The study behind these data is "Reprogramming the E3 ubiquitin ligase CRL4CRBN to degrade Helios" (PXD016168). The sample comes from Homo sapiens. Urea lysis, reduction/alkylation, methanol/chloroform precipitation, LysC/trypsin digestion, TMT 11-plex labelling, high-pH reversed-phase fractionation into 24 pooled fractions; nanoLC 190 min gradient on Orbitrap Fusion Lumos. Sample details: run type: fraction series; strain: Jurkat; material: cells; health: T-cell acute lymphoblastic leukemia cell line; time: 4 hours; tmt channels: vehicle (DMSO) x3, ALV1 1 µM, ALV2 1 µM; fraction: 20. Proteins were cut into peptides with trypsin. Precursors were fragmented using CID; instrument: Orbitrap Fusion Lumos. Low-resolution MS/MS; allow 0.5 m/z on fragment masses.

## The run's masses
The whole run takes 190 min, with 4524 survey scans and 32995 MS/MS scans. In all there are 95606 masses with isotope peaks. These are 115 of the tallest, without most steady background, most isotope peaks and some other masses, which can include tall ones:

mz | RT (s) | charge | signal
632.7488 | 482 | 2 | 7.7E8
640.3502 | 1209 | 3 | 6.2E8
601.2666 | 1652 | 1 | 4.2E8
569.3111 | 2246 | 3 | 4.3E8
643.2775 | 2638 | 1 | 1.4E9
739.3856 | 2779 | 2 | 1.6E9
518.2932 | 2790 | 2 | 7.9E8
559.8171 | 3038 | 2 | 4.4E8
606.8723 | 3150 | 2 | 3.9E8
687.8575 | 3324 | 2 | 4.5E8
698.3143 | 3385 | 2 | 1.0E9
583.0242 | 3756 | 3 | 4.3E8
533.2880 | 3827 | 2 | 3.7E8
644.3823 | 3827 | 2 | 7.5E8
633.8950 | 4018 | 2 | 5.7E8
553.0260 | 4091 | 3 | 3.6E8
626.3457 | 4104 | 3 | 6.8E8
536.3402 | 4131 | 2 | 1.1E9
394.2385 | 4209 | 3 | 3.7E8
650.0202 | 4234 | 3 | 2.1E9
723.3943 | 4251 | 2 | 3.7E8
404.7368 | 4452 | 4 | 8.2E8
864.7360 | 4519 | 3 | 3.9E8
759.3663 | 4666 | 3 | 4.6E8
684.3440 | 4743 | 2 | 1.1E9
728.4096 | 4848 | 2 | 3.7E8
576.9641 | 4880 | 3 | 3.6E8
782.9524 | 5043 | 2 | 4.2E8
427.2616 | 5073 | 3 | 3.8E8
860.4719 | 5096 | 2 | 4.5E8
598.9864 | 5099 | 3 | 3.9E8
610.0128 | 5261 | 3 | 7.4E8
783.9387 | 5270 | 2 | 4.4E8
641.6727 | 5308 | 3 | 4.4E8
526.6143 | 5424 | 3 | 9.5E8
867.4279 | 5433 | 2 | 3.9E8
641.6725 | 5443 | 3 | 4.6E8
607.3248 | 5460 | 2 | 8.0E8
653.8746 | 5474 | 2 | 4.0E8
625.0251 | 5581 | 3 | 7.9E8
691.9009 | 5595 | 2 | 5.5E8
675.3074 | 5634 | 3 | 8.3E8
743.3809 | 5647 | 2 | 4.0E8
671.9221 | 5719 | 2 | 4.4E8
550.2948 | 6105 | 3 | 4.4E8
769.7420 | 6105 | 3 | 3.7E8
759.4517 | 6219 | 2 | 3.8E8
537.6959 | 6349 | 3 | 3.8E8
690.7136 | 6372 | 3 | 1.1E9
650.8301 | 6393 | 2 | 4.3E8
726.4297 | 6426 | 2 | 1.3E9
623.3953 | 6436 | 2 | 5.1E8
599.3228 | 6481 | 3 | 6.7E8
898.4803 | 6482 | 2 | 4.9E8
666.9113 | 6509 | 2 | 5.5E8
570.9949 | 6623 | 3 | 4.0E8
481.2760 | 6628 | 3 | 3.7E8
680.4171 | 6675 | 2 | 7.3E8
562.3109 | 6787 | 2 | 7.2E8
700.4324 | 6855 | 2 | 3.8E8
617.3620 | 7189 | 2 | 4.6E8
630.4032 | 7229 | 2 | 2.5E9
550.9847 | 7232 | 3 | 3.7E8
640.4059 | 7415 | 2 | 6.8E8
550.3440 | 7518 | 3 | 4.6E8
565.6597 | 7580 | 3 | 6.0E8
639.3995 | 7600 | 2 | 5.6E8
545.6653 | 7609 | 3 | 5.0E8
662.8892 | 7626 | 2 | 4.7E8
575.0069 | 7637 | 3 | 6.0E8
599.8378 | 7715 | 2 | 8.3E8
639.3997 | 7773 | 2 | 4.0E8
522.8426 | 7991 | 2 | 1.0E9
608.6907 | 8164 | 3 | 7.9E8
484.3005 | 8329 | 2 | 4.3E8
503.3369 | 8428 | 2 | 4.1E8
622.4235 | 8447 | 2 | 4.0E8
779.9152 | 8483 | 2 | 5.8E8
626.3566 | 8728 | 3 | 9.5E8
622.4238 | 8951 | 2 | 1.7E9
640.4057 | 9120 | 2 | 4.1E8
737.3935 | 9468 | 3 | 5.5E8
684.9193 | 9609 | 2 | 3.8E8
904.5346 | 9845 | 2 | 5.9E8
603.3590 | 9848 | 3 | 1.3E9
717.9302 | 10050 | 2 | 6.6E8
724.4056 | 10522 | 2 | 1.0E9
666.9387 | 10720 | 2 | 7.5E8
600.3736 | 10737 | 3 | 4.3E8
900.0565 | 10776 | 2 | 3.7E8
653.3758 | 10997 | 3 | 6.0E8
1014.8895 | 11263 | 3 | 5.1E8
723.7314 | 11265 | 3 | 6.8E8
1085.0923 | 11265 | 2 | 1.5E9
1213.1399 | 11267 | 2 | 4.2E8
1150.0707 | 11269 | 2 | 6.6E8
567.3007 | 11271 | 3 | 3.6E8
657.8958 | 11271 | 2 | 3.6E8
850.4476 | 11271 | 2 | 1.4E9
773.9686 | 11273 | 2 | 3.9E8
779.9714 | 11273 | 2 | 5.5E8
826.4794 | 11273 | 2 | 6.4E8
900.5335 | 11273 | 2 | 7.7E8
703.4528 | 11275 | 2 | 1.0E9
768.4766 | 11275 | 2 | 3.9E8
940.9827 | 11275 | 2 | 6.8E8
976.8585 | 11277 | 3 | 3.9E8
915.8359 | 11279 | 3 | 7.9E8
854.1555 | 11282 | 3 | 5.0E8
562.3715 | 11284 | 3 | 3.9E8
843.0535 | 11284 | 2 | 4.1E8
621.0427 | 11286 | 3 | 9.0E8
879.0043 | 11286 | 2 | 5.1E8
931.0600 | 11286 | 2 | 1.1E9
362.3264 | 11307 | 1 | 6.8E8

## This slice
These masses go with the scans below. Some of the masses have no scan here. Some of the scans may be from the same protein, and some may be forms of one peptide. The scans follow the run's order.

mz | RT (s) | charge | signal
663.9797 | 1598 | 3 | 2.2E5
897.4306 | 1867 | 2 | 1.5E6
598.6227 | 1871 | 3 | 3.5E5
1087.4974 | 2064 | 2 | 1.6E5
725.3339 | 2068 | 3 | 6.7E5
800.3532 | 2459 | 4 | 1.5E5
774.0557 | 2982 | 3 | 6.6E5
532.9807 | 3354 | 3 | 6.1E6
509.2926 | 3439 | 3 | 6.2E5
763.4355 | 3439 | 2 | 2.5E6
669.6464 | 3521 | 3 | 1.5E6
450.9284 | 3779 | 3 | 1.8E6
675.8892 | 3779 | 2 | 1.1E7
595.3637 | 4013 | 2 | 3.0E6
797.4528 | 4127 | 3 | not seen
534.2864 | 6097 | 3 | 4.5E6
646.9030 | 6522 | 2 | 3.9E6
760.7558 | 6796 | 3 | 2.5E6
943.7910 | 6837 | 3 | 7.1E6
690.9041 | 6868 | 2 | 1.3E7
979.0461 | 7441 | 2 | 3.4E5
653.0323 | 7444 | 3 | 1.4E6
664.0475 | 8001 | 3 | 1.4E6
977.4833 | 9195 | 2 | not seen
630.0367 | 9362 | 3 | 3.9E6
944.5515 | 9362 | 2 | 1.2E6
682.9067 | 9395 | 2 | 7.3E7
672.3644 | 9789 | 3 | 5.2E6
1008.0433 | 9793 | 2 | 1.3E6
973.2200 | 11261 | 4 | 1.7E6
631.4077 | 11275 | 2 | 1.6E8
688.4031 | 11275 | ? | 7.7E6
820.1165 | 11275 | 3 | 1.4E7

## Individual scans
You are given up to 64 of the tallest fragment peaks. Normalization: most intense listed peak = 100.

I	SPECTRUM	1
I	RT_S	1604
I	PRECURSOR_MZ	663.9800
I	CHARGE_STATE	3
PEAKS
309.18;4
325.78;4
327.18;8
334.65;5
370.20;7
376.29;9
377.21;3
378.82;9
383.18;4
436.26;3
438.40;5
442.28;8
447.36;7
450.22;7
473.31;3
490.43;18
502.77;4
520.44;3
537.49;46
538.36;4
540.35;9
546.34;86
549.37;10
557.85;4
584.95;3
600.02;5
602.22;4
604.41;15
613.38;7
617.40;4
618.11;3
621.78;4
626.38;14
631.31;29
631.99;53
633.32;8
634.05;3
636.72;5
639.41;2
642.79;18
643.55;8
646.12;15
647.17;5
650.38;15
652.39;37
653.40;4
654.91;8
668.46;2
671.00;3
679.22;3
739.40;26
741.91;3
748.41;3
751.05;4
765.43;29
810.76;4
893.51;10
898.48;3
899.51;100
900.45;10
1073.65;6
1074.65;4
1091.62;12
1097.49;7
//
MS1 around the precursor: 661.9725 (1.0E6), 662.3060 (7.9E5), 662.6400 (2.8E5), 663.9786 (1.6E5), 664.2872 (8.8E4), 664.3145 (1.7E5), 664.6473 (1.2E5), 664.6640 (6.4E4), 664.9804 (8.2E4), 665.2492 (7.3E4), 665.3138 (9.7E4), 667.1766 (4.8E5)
Leading candidate: (+229.16)-M(+15.99)YQAC(+57.02)PTQDC(+57.02)NK(+229.16) (prob. 99%)
Source protein: Replication protein A 70 kDa DNA-binding subunit (RPA1, P27694)
Peak assignments: b5 (899.51) | y7 2+ (546.34) | y7-H2O 2+ (537.49) | y4 (765.43) | b4 (739.40) | y2 (490.43) | b8-H2O 2+ (604.41) | y3 (650.38) | y8 2+ (626.38) | y7 (1091.62) | y5 (893.51) | b5 M+1 (900.45) | b7 2+ (549.37) | b2 (540.35) | y1 (376.29) | b8 2+ (613.38) | b7 (1097.49) | b9 2+ (671.00) | y4-NH3 (748.41) | b3 (668.46)

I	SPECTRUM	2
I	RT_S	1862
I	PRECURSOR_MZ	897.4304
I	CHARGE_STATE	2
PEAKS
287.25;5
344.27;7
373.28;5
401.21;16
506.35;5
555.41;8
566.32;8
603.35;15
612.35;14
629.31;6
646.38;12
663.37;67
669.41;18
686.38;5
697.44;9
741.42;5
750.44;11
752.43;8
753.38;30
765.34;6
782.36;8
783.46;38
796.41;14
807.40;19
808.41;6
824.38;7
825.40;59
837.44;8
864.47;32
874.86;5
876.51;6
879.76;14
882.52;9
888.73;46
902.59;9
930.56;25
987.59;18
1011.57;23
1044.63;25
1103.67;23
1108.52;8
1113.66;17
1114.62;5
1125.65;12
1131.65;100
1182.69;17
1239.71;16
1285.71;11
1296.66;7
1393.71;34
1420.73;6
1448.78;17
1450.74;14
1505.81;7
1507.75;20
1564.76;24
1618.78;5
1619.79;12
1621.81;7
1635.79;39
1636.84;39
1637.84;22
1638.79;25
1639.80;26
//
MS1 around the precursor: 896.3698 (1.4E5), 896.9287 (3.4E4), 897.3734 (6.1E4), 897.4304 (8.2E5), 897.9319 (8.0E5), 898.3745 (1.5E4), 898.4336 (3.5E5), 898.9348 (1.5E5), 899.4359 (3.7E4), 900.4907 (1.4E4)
Leading candidate: (+229.16)-GGGPGGGNFGGSPGYGGGR (prob. 99%)
Source protein: Heterogeneous nuclear ribonucleoproteins A2/B1 (HNRNPA2B1, P22626)
Peak assignments: b12 (1131.65) | y7 (663.37) | precursor-H2O 2+ (888.73) | b8 (783.46) | y16 (1393.71) | y10 (864.47) | b11 (1044.63) | b9 (930.56) | a12 (1103.67) | y11 (1011.57) | y18 (1507.75) | y9 (807.40) | b10 (987.59) | b7 (669.41) | b15 (1448.78) | b12-H2O (1113.66) | y13 (1182.69) | b3 (401.21) | y14 (1239.71) | y17 (1450.74) | b6 (612.35) | y12 (1125.65) | b18 (1619.79) | y7-NH3 (646.38) | y8 (750.44) | b14 (1285.71) | a9 (902.59) | y16 2+ (697.44) | b5 (555.41) | y12-NH3 (1108.52) | y6 (566.32) | b2 (344.27) | b16 (1505.81) | y15 (1296.66) | b8-H2O (765.34) | y9 M+1 (808.41) | a15 (1420.73) | b1 (287.25) | y11 2+ (506.35) | a3 (373.28)

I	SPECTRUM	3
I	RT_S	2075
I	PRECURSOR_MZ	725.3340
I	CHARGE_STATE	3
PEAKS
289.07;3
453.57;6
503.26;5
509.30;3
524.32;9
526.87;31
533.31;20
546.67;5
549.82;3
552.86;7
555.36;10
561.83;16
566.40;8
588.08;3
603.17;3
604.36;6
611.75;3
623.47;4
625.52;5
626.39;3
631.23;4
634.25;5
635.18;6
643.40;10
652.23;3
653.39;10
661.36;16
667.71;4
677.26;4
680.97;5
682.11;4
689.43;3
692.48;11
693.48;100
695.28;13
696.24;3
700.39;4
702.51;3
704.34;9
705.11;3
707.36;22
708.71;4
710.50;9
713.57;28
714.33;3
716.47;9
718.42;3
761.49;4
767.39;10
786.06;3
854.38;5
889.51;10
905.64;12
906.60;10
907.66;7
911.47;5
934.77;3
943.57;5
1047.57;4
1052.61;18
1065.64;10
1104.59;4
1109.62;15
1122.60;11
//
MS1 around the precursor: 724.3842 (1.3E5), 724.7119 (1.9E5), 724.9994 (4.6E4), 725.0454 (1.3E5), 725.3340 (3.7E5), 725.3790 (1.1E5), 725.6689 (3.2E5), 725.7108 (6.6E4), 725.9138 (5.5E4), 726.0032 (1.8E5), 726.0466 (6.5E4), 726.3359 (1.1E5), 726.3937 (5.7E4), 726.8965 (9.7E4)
Leading candidate: (+229.16)-GGPYGGGNYGPGGSGGSGGYGGR (prob. 99%)
Source protein: Heterogeneous nuclear ribonucleoproteins A2/B1 (HNRNPA2B1, P22626)
Peak assignments: y8-NH3 (693.48) | b9 2+ (526.87) | y13 2+ (533.31) | b9 (1052.61) | y14 2+ (561.83) | b10 (1109.62) | y14 (1122.60) | b8 (889.51) | y9 (767.39) | y13 (1065.64) | y7 (653.39) | y15 2+ or b5-H2O (643.40) | b10 2+ (555.36) | y8 (710.50) | y13-H2O 2+ (524.32) | b14 2+ (704.34) | y6 (566.40) | y10 (854.38) | y11 (911.47) | b20 2+ (943.57) | y13-H2O (1047.57) | y14-H2O (1104.59) | b16 2+ (761.49) | y19 2+ (786.06) | y5 (509.30) | b6 (718.42)

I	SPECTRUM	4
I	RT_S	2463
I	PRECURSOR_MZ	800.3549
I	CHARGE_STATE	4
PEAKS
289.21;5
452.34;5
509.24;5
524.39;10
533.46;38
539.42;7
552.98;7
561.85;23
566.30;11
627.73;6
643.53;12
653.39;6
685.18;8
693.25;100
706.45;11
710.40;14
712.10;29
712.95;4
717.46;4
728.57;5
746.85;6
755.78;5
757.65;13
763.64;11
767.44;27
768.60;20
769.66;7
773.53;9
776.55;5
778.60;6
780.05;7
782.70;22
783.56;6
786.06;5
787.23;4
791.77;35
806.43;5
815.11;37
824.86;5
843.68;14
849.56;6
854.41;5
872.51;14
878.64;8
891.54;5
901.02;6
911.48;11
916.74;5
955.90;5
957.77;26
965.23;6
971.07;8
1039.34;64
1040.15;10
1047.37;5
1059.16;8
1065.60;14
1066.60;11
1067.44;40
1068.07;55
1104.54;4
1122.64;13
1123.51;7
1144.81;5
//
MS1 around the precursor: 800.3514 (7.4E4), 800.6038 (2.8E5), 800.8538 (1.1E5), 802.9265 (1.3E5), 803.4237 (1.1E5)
Compared with scan 3, this peptide measures about 1024.41 Da heavier. Recurring here: scan 3's y9, y10, y11, y13, y13 2+, y14, y14 2+ and y19 2+. Moved by the same mass, divided by the ion's charge: scan 3's b9 2+ to 1039.34 (b19 2+ here), b10 2+ to 1067.44 (b20 2+ here).
Leading candidate: (+229.16)-SGN(+0.98)FGGSRNM(+15.99)GGPYGGGNYGPGGSGGSGGYGGR (prob. 55%); or (+229.16)-SGNFGGSRN(+0.98)M(+15.99)GGPYGGGNYGPGGSGGSGGYGGR (prob. 30%)
Too few site-determining ions to place the modification firmly.
Source protein: Heterogeneous nuclear ribonucleoproteins A2/B1 (HNRNPA2B1, P22626)
Peak assignments (first sequence): b19 2+ (1039.34) | b20 2+ (1067.44) | y13 2+ (533.46) | b14 2+ (815.11) | y9 (767.44) | b18 2+ (957.77) | y14 2+ (561.85) | y13 (1065.60) | b15 2+ (843.68) | y8 (710.40) | y18 2+ (757.65) | y14 (1122.64) | y15 2+ (643.53) | y6 (566.30) | y13 M+1 (1066.60) | y11 (911.48) | y14 M+1 (1123.51) | y7 (653.39) | y10 (854.41) | b22 2+ (1144.81) | y19 2+ (786.06) | y3 (289.21) | y5 (509.24) | y4 (452.34) | y14-H2O (1104.54)

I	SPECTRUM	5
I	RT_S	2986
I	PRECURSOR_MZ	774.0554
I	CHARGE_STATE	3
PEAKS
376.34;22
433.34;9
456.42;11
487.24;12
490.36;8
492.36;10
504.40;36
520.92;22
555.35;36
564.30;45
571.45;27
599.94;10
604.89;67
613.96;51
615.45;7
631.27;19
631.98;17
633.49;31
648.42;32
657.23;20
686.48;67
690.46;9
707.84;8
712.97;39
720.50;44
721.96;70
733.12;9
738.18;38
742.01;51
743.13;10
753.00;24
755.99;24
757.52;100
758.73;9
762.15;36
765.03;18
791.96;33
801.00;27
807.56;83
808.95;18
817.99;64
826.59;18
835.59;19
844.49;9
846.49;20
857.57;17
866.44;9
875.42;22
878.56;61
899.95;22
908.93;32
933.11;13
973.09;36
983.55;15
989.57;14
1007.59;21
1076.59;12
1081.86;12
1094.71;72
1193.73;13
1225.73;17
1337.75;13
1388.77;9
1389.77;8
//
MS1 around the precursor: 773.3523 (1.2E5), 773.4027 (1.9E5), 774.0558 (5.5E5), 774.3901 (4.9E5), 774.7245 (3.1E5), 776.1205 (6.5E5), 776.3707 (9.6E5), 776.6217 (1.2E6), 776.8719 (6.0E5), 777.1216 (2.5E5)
Leading candidate: (+229.16)-LIN(+0.98)DC(+57.02)HGSVSEASSEQK(+229.16) (prob. 98%)
Source protein: Lipopolysaccharide-responsive and beige-like anchor protein (LRBA, P50851)
Peak assignments: b12 2+ (757.52) | y5 (807.56) | y8 (1094.71) | b11 2+ (721.96) | b9-H2O 2+ (604.89) | b4 (686.48) | y13 2+ (817.99) | y6 (878.56) | b9 2+ (613.96) | b8 2+ (564.30) | y4 (720.50) | b11-H2O 2+ (712.97) | y12 2+ (738.18) | y2 (504.40) | b8-H2O 2+ (555.35) | b16 2+ (973.09) | b13-H2O 2+ (791.96) | b15 2+ (908.93) | b10-H2O 2+ (648.42) | y3 (633.49) | b3 (571.45) | b13 2+ (801.00) | b15-H2O 2+ (899.95) | y14 2+ (875.42) | y1 (376.34) | b7 2+ (520.92) | y7 (1007.59) | b5 (846.49) | b14-H2O 2+ (835.59) | y13-H2O 2+ (808.95) | y10-H2O 2+ (631.98) | b6 (983.55) | y16 2+ or y7-H2O (989.57) | y11 (1337.75) | y15 2+ (933.11) | y9 (1193.73) | y8-H2O (1076.59) | b2 (456.42) | b6 2+ or y12 3+ (492.36) | b14 2+ (844.49) | y14-H2O 2+ (866.44) | y3-H2O (615.45)

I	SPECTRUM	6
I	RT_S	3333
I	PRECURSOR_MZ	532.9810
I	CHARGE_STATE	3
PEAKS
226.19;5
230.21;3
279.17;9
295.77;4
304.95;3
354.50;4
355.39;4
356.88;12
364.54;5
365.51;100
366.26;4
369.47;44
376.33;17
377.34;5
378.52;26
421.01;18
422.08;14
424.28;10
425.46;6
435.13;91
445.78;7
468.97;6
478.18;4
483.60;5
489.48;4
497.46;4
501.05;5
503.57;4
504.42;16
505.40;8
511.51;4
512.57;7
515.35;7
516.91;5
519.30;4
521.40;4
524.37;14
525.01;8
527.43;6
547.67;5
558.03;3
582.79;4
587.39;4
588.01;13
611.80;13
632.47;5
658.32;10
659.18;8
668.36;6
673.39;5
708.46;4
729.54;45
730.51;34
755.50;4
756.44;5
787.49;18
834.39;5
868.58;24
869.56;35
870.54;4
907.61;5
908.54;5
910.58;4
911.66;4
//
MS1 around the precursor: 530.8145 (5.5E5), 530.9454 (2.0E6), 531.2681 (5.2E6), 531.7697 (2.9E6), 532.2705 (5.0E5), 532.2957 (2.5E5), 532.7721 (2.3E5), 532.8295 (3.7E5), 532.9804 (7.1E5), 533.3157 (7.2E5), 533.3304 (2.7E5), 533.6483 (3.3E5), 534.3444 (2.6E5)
Leading candidate: (+229.16)-GHPSFLPQQK(+229.16) (prob. 99%)
Source protein: WD repeat-containing protein 62 (WDR62, O43379)
Peak assignments: y4 2+ (365.51) | b6 2+ (435.13) | y4 (729.54) | b5-H2O 2+ (369.47) | b5 2+ (378.52) | b6 (868.58) | y1 (376.33) | y2 (504.42) | b9 2+ (611.80) | b2 (424.28) | y1 M+1 (377.34) | y3 (632.47) | b5 (755.50) | y8 2+ (587.39) | b3 (521.40)

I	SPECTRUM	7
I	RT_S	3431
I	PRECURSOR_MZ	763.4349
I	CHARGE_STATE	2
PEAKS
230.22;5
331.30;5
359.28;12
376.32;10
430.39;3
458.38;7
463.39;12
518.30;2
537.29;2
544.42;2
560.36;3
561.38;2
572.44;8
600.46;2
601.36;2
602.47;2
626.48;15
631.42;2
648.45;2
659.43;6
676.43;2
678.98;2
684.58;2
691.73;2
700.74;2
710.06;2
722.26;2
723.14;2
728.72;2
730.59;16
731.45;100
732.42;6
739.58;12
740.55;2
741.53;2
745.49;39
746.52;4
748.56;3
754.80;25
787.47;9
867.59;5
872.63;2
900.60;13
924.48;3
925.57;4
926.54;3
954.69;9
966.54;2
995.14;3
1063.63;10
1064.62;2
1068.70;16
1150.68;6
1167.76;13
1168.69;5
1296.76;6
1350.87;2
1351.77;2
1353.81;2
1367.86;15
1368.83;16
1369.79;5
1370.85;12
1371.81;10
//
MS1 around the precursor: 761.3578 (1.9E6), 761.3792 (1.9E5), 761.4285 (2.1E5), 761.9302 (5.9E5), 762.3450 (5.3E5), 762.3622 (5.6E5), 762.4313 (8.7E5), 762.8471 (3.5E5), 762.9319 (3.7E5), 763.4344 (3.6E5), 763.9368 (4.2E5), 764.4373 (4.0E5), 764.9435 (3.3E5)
Leading candidate: (+229.16)-EVNSQLYSK(+229.16) (prob. 99%)
Source protein: Probable phospholipid-transporting ATPase IIB (ATP9B, O43861)
Peak assignments: precursor-H2O 2+ (754.80) | y7 (1068.70) | y3 (626.48) | b6 (900.60) | y8 (1167.76) | y4 (739.58) | b1 (359.28) | y2 (463.39) | b7 (1063.63) | y1 (376.32) | b5 (787.47) | y6 (954.69) | b3 (572.44) | b2 (458.38) | b4 (659.43) | y8 M+1 (1168.69) | y5 (867.59) | a1 (331.30) | a2 (430.39) | y4 M+1 (740.55) | a3 (544.42) | b7 M+1 (1064.62)

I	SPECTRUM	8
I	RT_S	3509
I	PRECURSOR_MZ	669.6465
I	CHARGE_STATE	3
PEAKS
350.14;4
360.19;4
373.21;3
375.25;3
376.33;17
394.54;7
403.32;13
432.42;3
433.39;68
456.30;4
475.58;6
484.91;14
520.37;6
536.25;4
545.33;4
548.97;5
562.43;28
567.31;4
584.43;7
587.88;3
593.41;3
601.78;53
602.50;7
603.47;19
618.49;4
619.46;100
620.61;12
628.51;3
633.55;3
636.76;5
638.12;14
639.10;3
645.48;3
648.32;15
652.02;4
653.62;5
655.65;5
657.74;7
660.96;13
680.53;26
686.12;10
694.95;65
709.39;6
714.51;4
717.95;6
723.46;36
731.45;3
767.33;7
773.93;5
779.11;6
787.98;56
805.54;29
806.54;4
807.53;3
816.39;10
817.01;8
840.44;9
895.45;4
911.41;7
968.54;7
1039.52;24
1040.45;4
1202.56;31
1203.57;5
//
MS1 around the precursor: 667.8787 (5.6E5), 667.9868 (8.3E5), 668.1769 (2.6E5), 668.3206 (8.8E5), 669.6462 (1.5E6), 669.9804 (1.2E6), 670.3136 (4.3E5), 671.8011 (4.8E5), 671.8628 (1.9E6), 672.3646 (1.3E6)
Leading candidate: HGDQEIC(+57.02)AQYWGEGK(+229.16) (prob. 99%)
Source protein: Receptor-type tyrosine-protein phosphatase C (PTPRC, P08575)
Peak assignments: y4 (619.46) | y2 (433.39) | b11 2+ (694.95) | b13 2+ (787.98) | b10 2+ (601.78) | b12 2+ (723.46) | b10 (1202.56) | y5 (805.54) | y3 (562.43) | b6 (680.53) | b9 (1039.52) | y1 (376.33) | y6 2+ (484.91) | y5 2+ (403.32) | y4 M+1 (620.61) | b14 2+ (816.39) | b11-H2O 2+ (686.12) | b7 (840.44) | y6 (968.54) | y8 2+ (584.43) | b8 (911.41) | b9 2+ (520.37) | b10 M+1 (1203.57) | y7 2+ (548.97) | b5 (567.31) | b9 M+1 (1040.45) | b8 2+ (456.30) | y5 M+1 (806.54)

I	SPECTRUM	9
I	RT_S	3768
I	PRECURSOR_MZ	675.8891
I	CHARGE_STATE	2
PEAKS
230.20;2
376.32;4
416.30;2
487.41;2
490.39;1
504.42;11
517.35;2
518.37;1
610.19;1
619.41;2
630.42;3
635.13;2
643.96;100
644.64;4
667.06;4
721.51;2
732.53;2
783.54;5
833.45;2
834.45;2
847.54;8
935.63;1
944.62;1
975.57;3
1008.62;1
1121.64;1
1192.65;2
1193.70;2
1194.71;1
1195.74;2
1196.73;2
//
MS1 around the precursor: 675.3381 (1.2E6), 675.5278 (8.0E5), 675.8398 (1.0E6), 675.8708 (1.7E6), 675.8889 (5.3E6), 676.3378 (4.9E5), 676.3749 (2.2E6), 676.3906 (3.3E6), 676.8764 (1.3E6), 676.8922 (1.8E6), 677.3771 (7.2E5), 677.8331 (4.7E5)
Leading candidate: (+229.16)-LM(+15.99)EIDQK(+229.16) (prob. 98%)
Source protein: Engulfment and cell motility protein 1 (ELMO1, Q92556)
Peak assignments: y2 (504.42) | b5 (847.54) | y1 (376.32) | precursor-H2O 2+ (667.06) | b6 (975.57) | b2 (490.39)

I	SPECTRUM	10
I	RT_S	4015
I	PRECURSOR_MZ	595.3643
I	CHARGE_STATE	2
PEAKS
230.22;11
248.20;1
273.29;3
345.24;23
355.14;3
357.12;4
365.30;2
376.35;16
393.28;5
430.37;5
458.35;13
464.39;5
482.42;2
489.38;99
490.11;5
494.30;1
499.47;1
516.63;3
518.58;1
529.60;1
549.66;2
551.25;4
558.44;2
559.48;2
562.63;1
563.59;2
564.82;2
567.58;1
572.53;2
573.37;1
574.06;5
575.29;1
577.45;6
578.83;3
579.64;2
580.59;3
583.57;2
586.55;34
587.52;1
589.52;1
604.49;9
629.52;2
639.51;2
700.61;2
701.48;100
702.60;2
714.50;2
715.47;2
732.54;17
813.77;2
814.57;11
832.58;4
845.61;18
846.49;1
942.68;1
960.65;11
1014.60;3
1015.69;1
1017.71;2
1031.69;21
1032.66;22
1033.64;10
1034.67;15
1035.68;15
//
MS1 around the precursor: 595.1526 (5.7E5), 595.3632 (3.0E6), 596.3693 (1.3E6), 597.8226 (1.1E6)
Leading candidate: unassigned

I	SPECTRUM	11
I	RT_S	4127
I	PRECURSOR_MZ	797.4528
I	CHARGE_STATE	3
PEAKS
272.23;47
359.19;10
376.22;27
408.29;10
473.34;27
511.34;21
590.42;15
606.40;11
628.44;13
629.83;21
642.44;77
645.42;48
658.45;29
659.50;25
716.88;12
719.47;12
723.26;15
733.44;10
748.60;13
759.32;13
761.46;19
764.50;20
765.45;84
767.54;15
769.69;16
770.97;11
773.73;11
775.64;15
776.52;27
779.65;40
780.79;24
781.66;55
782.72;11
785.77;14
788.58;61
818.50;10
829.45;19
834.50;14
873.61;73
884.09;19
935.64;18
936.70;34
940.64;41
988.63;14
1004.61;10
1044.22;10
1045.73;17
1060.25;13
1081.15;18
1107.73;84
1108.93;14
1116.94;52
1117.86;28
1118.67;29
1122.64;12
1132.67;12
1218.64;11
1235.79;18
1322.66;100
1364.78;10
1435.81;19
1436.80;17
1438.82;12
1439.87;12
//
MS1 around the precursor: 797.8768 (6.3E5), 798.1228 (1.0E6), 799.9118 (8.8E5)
Leading candidate: (+229.16)-ASQEPSPK(+229.16)PGTEVIPAAPR (prob. 99%)
Source protein: FLYWCH family member 2 (FLYWCH2, Q96CP2)
Peak assignments: y11 (1107.73) | b8 2+ (642.44) | y15 2+ (873.61) | y13 2+ (781.66) | b4 (645.42) | y2 (272.23) | b14 2+ (940.64) | y5 (511.34) | b6 (829.45) | b13 2+ (884.09) | y18 2+ (1045.73) | b12 2+ or y8-H2O (834.50) | b4-NH3 (628.44) | b17 2+ (1060.25) | b10 2+ (719.47) | y6-H2O (606.40) | y12 2+ (733.44)

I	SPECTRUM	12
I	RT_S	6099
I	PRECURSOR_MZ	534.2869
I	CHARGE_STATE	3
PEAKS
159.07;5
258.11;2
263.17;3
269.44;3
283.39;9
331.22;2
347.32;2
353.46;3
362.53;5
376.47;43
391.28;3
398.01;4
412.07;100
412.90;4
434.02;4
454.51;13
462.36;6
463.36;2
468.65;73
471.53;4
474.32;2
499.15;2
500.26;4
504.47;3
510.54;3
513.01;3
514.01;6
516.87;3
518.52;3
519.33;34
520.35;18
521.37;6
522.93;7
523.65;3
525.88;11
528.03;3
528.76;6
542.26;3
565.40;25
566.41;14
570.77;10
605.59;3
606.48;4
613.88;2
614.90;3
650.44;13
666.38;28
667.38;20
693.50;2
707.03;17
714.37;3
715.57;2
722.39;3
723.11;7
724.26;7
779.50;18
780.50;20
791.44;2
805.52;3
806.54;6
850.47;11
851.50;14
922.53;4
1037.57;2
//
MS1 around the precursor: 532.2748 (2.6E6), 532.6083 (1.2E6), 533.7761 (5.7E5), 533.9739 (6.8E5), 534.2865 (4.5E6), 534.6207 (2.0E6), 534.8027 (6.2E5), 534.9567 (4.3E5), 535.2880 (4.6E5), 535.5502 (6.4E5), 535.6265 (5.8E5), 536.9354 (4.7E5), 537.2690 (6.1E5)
Leading candidate: (+229.16)-TPHWALFGASER (prob. 99%)
Source protein: S-adenosyl-L-methionine-dependent tRNA 4-demethylwyosine synthase TYW1 (TYW1, Q9NV66)
Peak assignments: b5 2+ (412.07) | b6 2+ (468.65) | b4 2+ (376.47) | y5 (519.33) | y6 (666.38) | b3 (565.40) | y7 (779.50) | y8 (850.47) | b8 2+ (570.77) | b3 2+ (283.39) | y4 (462.36) | imm(W) (159.07) | y3 (391.28) | y4 M+1 (463.36) | b1 (331.22)

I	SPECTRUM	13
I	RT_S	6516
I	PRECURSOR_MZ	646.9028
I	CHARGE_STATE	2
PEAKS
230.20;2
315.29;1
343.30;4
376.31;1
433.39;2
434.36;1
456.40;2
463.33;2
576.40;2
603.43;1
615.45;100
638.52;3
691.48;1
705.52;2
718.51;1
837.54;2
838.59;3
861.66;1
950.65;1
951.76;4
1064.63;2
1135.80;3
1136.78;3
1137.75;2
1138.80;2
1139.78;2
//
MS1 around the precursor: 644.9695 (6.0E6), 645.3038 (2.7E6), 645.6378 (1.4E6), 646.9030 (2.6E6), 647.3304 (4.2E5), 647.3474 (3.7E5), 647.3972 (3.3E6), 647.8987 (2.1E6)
Leading candidate: (+229.16)-LIFQEGK(+229.16) (prob. 75%)
Source protein: Lipopolysaccharide-responsive and beige-like anchor protein (LRBA, P50851), if the peptide is right
Peak assignments: b1 (343.30) | b2 (456.40) | y2 (433.39) | y1 (376.31) | b3 (603.43) | a1 (315.29)

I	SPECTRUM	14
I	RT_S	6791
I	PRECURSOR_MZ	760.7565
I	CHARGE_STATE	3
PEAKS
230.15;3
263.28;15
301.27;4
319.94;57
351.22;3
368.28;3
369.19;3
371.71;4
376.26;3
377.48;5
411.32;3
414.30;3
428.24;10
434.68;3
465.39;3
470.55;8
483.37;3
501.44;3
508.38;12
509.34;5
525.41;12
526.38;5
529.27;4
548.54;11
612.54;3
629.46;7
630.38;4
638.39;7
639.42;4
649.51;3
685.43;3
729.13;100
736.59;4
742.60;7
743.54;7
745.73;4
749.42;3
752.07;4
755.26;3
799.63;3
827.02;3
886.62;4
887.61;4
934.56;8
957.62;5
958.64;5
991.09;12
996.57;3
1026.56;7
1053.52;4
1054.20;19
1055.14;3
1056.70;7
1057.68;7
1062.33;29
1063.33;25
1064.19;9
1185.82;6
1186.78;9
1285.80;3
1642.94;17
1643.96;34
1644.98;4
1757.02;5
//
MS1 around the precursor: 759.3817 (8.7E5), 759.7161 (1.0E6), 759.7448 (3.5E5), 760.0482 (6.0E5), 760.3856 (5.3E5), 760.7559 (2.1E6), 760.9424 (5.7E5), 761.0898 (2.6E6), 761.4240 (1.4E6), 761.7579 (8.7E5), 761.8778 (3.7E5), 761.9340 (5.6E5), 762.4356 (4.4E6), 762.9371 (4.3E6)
Leading candidate: (+229.16)-ALSQLGSAVEVNEDIPPRR (prob. 99%)
Source protein: STAM-binding protein (STAMBP, O95630)
Peak assignments: y5 2+ (319.94) | b14 (1642.94) | y4 2+ (263.28) | y4-NH3 (508.38) | y4 (525.41) | y9 2+ (548.54) | y3 (428.24) | b5 (742.60) | b4 (629.46) | b9 (1056.70) | y5 (638.39) | b10 (1185.82) | y4 M+1 (526.38) | y6 2+ (377.48) | y4-NH3 M+1 (509.34) | b8 (957.62) | b7 (886.62) | b1 (301.27) | y5 M+1 (639.42) | b2 (414.30) | b3 (501.44) | b6 (799.63) | y3-NH3 (411.32) | b3-H2O (483.37) | y8 (996.57)

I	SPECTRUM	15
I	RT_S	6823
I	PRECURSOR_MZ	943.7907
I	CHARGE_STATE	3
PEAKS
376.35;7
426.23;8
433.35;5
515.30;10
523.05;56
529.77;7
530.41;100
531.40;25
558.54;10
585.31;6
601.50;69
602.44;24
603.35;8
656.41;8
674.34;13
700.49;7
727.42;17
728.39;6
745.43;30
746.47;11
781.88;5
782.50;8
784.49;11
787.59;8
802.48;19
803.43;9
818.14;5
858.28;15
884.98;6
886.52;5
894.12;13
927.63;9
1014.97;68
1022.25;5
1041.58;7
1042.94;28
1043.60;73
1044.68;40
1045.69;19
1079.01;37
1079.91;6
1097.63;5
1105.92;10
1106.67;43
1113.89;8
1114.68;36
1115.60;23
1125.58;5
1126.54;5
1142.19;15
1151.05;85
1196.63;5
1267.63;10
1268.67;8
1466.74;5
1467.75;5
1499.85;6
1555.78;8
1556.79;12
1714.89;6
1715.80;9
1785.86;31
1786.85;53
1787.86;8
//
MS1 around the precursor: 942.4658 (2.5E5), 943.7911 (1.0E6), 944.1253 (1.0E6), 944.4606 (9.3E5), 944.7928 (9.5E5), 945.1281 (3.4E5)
Leading candidate: TEDSGLAAGPPEAAGENFAPC(+57.02)SVAPGK(+229.16) (prob. 99%)
Source protein: FLYWCH family member 2 (FLYWCH2, Q96CP2)
Peak assignments: y3 (530.41) | y4 (601.50) | y18 2+ (1014.97) | y8 2+ (523.05) | y8 (1044.68) | y20 2+ (1079.01) | b19 (1785.86) | b8 (745.43) | y19 2+ (1042.94) | y3 M+1 (531.40) | y4 M+1 (602.44) | b9 (802.48) | y8 M+1 (1045.69) | b8-H2O or b16 2+ (727.42) | b18 2+ (858.28) | b7 (674.34) | b17 2+ or b9-H2O (784.49) | b8 M+1 (746.47) | y9 2+ (558.54) | b14 (1267.63) | b9 M+1 (803.43) | b14 M+1 (1268.67) | b7-H2O (656.41) | b6 (603.35) | y6 (787.59) | y1 (376.35) | y5 (700.49) | b18 (1714.89) | b6-H2O (585.31) | b21 2+ (1022.25) | y13 2+ (781.88) | b13 (1196.63) | b12 (1125.58)

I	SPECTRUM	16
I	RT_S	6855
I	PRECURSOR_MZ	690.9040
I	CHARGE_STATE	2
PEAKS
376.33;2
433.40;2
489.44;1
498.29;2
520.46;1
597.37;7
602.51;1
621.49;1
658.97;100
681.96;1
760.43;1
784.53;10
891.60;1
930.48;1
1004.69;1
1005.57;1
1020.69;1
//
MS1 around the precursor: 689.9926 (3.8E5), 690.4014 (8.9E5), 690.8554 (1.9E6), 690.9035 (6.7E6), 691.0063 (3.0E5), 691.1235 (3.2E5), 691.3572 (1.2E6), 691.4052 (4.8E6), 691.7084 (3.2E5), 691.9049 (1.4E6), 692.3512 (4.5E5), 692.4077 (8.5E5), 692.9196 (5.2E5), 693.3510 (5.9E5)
Leading candidate: (+229.16)-M(+15.99)LC(+57.02)EILK(+229.16) (prob. 85%)
Source protein: Engulfment and cell motility protein 1 (ELMO1, Q92556)
Peak assignments: y1 (376.33) | y3 (602.51) | y2 (489.44)

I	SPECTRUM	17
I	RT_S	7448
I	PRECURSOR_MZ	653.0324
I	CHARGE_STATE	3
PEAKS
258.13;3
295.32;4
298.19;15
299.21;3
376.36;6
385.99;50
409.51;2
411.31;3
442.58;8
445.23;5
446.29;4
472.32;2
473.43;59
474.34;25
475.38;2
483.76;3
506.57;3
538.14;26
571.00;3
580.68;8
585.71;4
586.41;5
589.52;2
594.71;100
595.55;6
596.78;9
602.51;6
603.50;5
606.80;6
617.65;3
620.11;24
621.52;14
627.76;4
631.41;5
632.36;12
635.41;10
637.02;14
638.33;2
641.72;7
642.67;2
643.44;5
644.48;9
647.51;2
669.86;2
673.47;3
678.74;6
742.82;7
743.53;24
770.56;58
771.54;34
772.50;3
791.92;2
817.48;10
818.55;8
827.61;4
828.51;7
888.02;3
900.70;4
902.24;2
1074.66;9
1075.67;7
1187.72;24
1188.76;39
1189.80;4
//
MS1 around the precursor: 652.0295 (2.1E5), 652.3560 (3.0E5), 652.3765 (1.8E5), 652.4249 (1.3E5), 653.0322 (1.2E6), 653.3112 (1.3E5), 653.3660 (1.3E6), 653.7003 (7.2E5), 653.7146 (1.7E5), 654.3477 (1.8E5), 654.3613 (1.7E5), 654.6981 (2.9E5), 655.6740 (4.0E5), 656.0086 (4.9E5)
Leading candidate: (+229.16)-TNWSVEQLPAEPK(+229.16) (prob. 99%)
Source protein: Receptor-type tyrosine-protein phosphatase C (PTPRC, P08575)
Peak assignments: b8 2+ (594.71) | y2 (473.43) | y5 (770.56) | y5 2+ (385.99) | y5 M+1 (771.54) | b7 2+ (538.14) | y2 M+1 (474.34) | b8 (1187.72) | b5 (817.48) | b7 (1074.66) | y6 2+ (442.58) | b7 M+1 (1075.67) | y3 (602.51) | y1 (376.36) | b3 (631.41) | y8 2+ (571.00) | y7 2+ (506.57) | y4 (673.47)

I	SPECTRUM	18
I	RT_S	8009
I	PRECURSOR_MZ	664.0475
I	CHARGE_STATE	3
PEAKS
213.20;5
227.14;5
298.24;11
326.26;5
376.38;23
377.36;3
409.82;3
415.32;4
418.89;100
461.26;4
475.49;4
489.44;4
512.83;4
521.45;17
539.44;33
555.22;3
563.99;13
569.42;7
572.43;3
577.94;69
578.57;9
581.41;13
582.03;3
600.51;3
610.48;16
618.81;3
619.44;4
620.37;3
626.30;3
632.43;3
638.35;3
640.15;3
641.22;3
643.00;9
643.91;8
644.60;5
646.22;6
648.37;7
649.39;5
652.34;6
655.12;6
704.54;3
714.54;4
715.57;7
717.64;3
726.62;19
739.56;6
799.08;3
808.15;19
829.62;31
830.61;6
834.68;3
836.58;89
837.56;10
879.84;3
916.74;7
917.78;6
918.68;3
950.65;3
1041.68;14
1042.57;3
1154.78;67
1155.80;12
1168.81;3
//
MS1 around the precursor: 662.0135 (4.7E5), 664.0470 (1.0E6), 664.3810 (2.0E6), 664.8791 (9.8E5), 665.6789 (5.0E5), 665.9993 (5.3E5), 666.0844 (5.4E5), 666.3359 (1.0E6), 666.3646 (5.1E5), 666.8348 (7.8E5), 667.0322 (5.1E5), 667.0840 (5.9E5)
Leading candidate: (+229.16)-STIIANPDIPEAYK(+229.16) (prob. 99%)
Source protein: Replication protein A 70 kDa DNA-binding subunit (RPA1, P27694)
Peak assignments: y5 2+ (418.89) | y5 (836.58) | b9 2+ (577.94) | b9 (1154.78) | y2 (539.44) | b6 (829.62) | y1 (376.38) | b13 2+ (808.15) | b12 2+ (726.62) | y2-H2O or b8 2+ (521.45) | y3 (610.48) | b8 (1041.68) | y8 2+ (581.41) | b9 M+1 (1155.80) | b5 (715.57) | b6 M+1 (830.61) | y4 (739.56) | b4 (644.60) | y1 M+1 (377.36) | b8 M+1 (1042.57) | y9 2+ (638.35)

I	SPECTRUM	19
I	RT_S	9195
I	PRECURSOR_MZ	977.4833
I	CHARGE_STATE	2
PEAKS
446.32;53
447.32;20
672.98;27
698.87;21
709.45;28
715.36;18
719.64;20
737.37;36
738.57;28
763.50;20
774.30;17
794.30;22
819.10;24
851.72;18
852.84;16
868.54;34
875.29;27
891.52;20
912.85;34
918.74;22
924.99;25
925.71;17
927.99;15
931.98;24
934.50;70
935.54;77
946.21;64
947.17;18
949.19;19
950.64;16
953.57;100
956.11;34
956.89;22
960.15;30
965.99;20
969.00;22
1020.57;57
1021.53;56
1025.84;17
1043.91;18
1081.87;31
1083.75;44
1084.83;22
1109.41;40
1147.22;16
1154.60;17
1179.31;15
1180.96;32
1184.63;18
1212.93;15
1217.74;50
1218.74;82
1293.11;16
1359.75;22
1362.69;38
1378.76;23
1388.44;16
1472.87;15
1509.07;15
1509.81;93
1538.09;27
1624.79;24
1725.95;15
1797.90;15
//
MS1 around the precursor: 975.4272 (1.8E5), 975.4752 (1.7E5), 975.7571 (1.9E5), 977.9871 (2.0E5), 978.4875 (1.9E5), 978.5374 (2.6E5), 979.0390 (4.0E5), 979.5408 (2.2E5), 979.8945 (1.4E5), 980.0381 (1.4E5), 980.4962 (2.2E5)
Leading candidate: (+229.16)-TDFGSPGEPQ(+0.98)IIFC(+57.02)R (prob. 60%)
Source protein: Receptor-type tyrosine-protein phosphatase C (PTPRC, P08575), if the peptide is right
Peak assignments: y7 (934.50) | b8 (1020.57) | b2 (446.32) | y10 (1217.74) | b5 (737.37) | a5 (709.45) | b11 (1359.75) | b2 M+1 (447.32) | b7 (891.52) | b12 (1472.87)

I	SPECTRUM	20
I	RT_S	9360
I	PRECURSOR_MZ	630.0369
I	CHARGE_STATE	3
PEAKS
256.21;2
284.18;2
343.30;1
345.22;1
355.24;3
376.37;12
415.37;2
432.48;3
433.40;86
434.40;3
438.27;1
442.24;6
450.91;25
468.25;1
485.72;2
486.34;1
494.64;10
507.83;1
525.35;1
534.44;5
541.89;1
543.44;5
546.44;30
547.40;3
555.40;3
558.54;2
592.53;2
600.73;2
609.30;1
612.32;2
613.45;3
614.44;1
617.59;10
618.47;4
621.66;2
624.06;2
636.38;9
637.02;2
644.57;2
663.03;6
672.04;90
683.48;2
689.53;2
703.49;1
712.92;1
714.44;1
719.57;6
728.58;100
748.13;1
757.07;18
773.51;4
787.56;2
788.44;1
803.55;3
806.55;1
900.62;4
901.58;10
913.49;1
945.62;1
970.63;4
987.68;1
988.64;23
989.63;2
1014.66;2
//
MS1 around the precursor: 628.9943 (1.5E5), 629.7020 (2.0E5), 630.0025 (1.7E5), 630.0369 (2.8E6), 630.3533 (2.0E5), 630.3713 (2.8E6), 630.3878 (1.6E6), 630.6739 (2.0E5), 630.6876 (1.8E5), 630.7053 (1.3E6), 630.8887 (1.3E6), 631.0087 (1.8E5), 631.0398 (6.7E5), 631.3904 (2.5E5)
Leading candidate: (+229.16)-LVTTEQSPWALGK(+229.16) (prob. 99%)
Source protein: Histone-lysine N-methyltransferase, H3 lysine-36 specific (NSD1, Q96L73)
Peak assignments: b11 2+ (728.58) | b10 2+ (672.04) | y2 (433.40) | y3 (546.44) | y6 2+ (450.91) | b7 (988.64) | b12 2+ (757.07) | y1 (376.37) | y4 (617.59) | y7 2+ or b7 2+ (494.64) | b6 (901.58) | b9 2+ (636.38) | b10-H2O 2+ (663.03) | b11-H2O 2+ (719.57) | b3 (543.44) | b8-H2O 2+ (534.44) | y6 (900.62) | y4 M+1 (618.47) | y5 (803.55) | y2 M+1 (434.40) | y3 M+1 (547.40) | b7 M+1 (989.63) | y7 (987.68)

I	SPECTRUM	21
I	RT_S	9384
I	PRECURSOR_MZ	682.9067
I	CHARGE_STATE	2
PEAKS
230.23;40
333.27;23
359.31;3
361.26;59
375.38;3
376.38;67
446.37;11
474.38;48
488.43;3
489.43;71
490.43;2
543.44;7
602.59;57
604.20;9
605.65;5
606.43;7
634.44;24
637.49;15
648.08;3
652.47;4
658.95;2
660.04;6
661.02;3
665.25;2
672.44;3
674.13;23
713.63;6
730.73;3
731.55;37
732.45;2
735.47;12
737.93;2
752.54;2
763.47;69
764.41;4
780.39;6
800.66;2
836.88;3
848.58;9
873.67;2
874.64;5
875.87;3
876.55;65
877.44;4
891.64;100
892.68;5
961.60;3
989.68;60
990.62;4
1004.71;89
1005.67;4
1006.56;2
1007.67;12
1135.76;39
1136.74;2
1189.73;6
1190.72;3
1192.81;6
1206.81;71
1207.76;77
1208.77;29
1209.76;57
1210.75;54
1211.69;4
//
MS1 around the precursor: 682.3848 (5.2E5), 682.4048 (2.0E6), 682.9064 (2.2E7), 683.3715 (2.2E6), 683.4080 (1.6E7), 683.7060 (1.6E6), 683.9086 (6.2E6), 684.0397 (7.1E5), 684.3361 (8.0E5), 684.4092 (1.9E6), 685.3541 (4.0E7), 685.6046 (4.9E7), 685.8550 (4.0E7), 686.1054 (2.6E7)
Relative to scan 16, the neutral mass is about 15.99 Da lighter. Shared peaks include that scan's y1, y2 and y3.
Leading candidate: (+229.16)-MLC(+57.02)EILK(+229.16) (prob. 99%)
Source protein: Engulfment and cell motility protein 1 (ELMO1, Q92556)
Peak assignments: y5 (891.64) | y6 (1004.71) | y2 (489.43) | b4 (763.47) | y1 (376.38) | b5 (876.55) | b6 (989.68) | b1 (361.26) | y3 (602.59) | b2 (474.38) | y4 (731.55) | b3 (634.44) | a1 (333.27) | precursor-H2O 2+ (674.13) | a4 (735.47) | a2 (446.37) | a5 (848.58) | a3 (606.43) | y4-H2O (713.63) | y5 M+1 (892.68) | y5-NH3 (874.64) | y6 M+1 (1005.67) | b5 M+1 (877.44) | b6 M+1 (990.62) | b4 M+1 (764.41) | a6 (961.60) | y1-NH3 (359.31) | y2 M+1 (490.43) | y5-H2O (873.67) | y4 M+1 (732.45)

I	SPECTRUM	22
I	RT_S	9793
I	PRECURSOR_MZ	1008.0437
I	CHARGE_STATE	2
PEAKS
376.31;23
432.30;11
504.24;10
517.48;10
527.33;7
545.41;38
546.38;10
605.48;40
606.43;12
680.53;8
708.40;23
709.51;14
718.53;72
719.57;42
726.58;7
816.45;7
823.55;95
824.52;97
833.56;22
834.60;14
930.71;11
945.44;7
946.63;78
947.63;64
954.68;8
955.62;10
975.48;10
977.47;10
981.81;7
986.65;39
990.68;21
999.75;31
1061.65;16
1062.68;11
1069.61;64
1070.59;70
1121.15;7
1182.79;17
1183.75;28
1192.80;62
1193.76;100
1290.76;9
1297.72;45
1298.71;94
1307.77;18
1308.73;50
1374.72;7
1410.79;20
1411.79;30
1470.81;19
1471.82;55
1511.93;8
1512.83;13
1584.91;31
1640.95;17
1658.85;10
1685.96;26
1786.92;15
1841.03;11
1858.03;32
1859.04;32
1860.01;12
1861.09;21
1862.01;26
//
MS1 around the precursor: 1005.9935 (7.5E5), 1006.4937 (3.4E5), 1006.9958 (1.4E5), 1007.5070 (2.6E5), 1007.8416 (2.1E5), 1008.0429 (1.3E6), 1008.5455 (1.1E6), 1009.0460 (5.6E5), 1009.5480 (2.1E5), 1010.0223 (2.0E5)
Leading candidate: (+229.16)-TTLYDMDIDITQK(+229.16) (prob. 99%)
Source protein: WD repeat-containing protein 62 (WDR62, O43379)
Peak assignments: b5 (823.55) | y6 (946.63) | y4 (718.53) | b7 (1069.61) | y8 (1192.80) | b9 (1297.72) | y4 M+1 (719.57) | y3 (605.48) | b3 (545.41) | b4 (708.40) | y1 (376.31) | y5 (833.56) | b10 (1410.79) | y10 (1470.81) | y9 (1307.77) | b8 (1182.79) | y7 (1061.65) | y5 M+1 (834.60) | b4 M+1 (709.51) | y3 M+1 (606.43) | b2 (432.30) | y7 M+1 (1062.68) | b3 M+1 (546.38) | a3 (517.48) | y9-NH3 (1290.76) | b6 (954.68) | a4 (680.53) | b11 (1511.93) | y5-NH3 (816.45) | b3-H2O (527.33)

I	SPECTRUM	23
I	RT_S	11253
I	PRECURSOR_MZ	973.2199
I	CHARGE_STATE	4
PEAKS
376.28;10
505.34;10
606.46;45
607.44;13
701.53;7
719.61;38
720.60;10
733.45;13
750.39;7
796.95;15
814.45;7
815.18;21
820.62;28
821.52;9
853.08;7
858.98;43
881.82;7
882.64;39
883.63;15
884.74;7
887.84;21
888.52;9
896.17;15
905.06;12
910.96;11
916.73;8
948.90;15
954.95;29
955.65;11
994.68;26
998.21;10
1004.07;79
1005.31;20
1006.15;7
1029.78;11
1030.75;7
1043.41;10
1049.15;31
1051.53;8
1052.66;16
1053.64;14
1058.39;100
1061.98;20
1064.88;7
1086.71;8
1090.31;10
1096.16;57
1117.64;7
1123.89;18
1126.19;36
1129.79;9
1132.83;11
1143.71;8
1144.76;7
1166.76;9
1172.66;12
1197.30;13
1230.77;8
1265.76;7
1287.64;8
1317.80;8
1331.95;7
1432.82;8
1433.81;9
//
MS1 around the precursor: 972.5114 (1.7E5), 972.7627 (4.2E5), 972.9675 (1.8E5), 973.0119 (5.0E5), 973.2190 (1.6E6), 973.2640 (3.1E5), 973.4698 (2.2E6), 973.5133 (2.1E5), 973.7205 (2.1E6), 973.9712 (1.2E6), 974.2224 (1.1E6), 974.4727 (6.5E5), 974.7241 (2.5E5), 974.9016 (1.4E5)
Leading candidate: (+229.16)-EVC(+57.02)DGWSLANHEYFALQHADSSNFYITEK(+229.16) (prob. 99%)
Source protein: Engulfment and cell motility protein 1 (ELMO1, Q92556)
Peak assignments: y3 (606.46) | y5 (882.64) | y4 (719.61) | b21 3+ (887.84) | b16 2+ (1061.98) | y5 M+1 (883.63) | b13 2+ (896.17) | b4 (733.45) | y3 M+1 (607.44) | y6 (1029.78) | y4 M+1 (720.60) | y1 (376.28) | y2 (505.34) | y8 (1230.77) | y9 (1317.80) | b22 3+ (916.73) | y10 (1432.82) | y7 (1143.71) | y4-H2O (701.53) | y6 M+1 (1030.75) | y7 M+1 (1144.76)

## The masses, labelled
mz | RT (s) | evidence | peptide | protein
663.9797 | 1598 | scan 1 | (+229.16)-M(+15.99)YQAC(+57.02)PTQDC(+57.02)NK(+229.16) | RPA1
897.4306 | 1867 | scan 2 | (+229.16)-GGGPGGGNFGGSPGYGGGR | HNRNPA2B1
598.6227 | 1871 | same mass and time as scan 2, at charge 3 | (+229.16)-GGGPGGGNFGGSPGYGGGR | HNRNPA2B1
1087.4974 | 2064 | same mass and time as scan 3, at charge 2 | (+229.16)-GGPYGGGNYGPGGSGGSGGYGGR | HNRNPA2B1
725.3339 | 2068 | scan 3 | (+229.16)-GGPYGGGNYGPGGSGGSGGYGGR | HNRNPA2B1
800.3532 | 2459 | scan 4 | (+229.16)-SGN(+0.98)FGGSRNM(+15.99)GGPYGGGNYGPGGSGGSGGYGGR (site uncertain) | HNRNPA2B1
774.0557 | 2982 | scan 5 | (+229.16)-LIN(+0.98)DC(+57.02)HGSVSEASSEQK(+229.16) | LRBA
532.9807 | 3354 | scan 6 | (+229.16)-GHPSFLPQQK(+229.16) | WDR62
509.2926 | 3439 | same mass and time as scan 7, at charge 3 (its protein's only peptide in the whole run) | (+229.16)-EVNSQLYSK(+229.16) | ATP9B (rests on one peptide)
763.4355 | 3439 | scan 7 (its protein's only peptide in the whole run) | (+229.16)-EVNSQLYSK(+229.16) | ATP9B (rests on one peptide)
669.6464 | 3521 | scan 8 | HGDQEIC(+57.02)AQYWGEGK(+229.16) | PTPRC
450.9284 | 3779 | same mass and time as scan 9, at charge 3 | (+229.16)-LM(+15.99)EIDQK(+229.16) | ELMO1
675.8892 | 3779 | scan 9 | (+229.16)-LM(+15.99)EIDQK(+229.16) | ELMO1
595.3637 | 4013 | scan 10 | not assigned | -
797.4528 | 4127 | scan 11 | (+229.16)-ASQEPSPK(+229.16)PGTEVIPAAPR | FLYWCH2
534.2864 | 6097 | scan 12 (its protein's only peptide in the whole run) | (+229.16)-TPHWALFGASER | TYW1 (rests on one peptide)
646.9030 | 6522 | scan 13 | (+229.16)-LIFQEGK(+229.16) (uncertain) | LRBA, if the peptide is right
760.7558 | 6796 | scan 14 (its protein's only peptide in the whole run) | (+229.16)-ALSQLGSAVEVNEDIPPRR | STAMBP (rests on one peptide)
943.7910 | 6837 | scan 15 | TEDSGLAAGPPEAAGENFAPC(+57.02)SVAPGK(+229.16) | FLYWCH2
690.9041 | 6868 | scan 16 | (+229.16)-M(+15.99)LC(+57.02)EILK(+229.16) | ELMO1
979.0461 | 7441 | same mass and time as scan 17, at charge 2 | (+229.16)-TNWSVEQLPAEPK(+229.16) | PTPRC
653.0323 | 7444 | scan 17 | (+229.16)-TNWSVEQLPAEPK(+229.16) | PTPRC
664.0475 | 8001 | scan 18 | (+229.16)-STIIANPDIPEAYK(+229.16) | RPA1
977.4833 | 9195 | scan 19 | (+229.16)-TDFGSPGEPQ(+0.98)IIFC(+57.02)R (uncertain) | PTPRC, if the peptide is right
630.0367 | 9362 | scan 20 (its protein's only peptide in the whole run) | (+229.16)-LVTTEQSPWALGK(+229.16) | NSD1 (rests on one peptide)
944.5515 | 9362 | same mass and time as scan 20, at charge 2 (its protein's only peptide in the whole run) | (+229.16)-LVTTEQSPWALGK(+229.16) | NSD1 (rests on one peptide)
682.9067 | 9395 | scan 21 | (+229.16)-MLC(+57.02)EILK(+229.16) | ELMO1
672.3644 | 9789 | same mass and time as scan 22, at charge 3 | (+229.16)-TTLYDMDIDITQK(+229.16) | WDR62
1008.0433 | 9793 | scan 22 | (+229.16)-TTLYDMDIDITQK(+229.16) | WDR62
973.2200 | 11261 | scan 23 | (+229.16)-EVC(+57.02)DGWSLANHEYFALQHADSSNFYITEK(+229.16) | ELMO1
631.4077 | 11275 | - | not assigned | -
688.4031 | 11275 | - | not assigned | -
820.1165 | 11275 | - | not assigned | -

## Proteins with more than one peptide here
- Scans 1 and 18: 2 peptides of Replication protein A 70 kDa DNA-binding subunit (RPA1, P27694). These scans cover residues 397-410 and 477-488 of its 616 residues.
- Scans 2, 3 and 4: 3 peptides of Heterogeneous nuclear ribonucleoproteins A2/B1 (HNRNPA2B1, P22626). These scans cover residues 248-266 and 318-350 of its 353 residues.
- Scans 6 and 22: 2 peptides of WD repeat-containing protein 62 (WDR62, O43379). These scans cover residues 629-641 and 923-932 of its 1518 residues.
- Scans 8 and 17: 2 peptides of Receptor-type tyrosine-protein phosphatase C (PTPRC, P08575). These scans cover residues 1066-1080 and 1123-1135 of its 1306 residues. Scan 19 may belong here too.
- Scans 9, 16, 21 and 23: 3 peptides of Engulfment and cell motility protein 1 (ELMO1, Q92556). These scans cover residues 21-27, 36-64 and 423-429 of its 727 residues.
- Scans 11 and 15: 2 peptides of FLYWCH family member 2 (FLYWCH2, Q96CP2). These scans cover residues 16-34 and 112-138 of its 140 residues.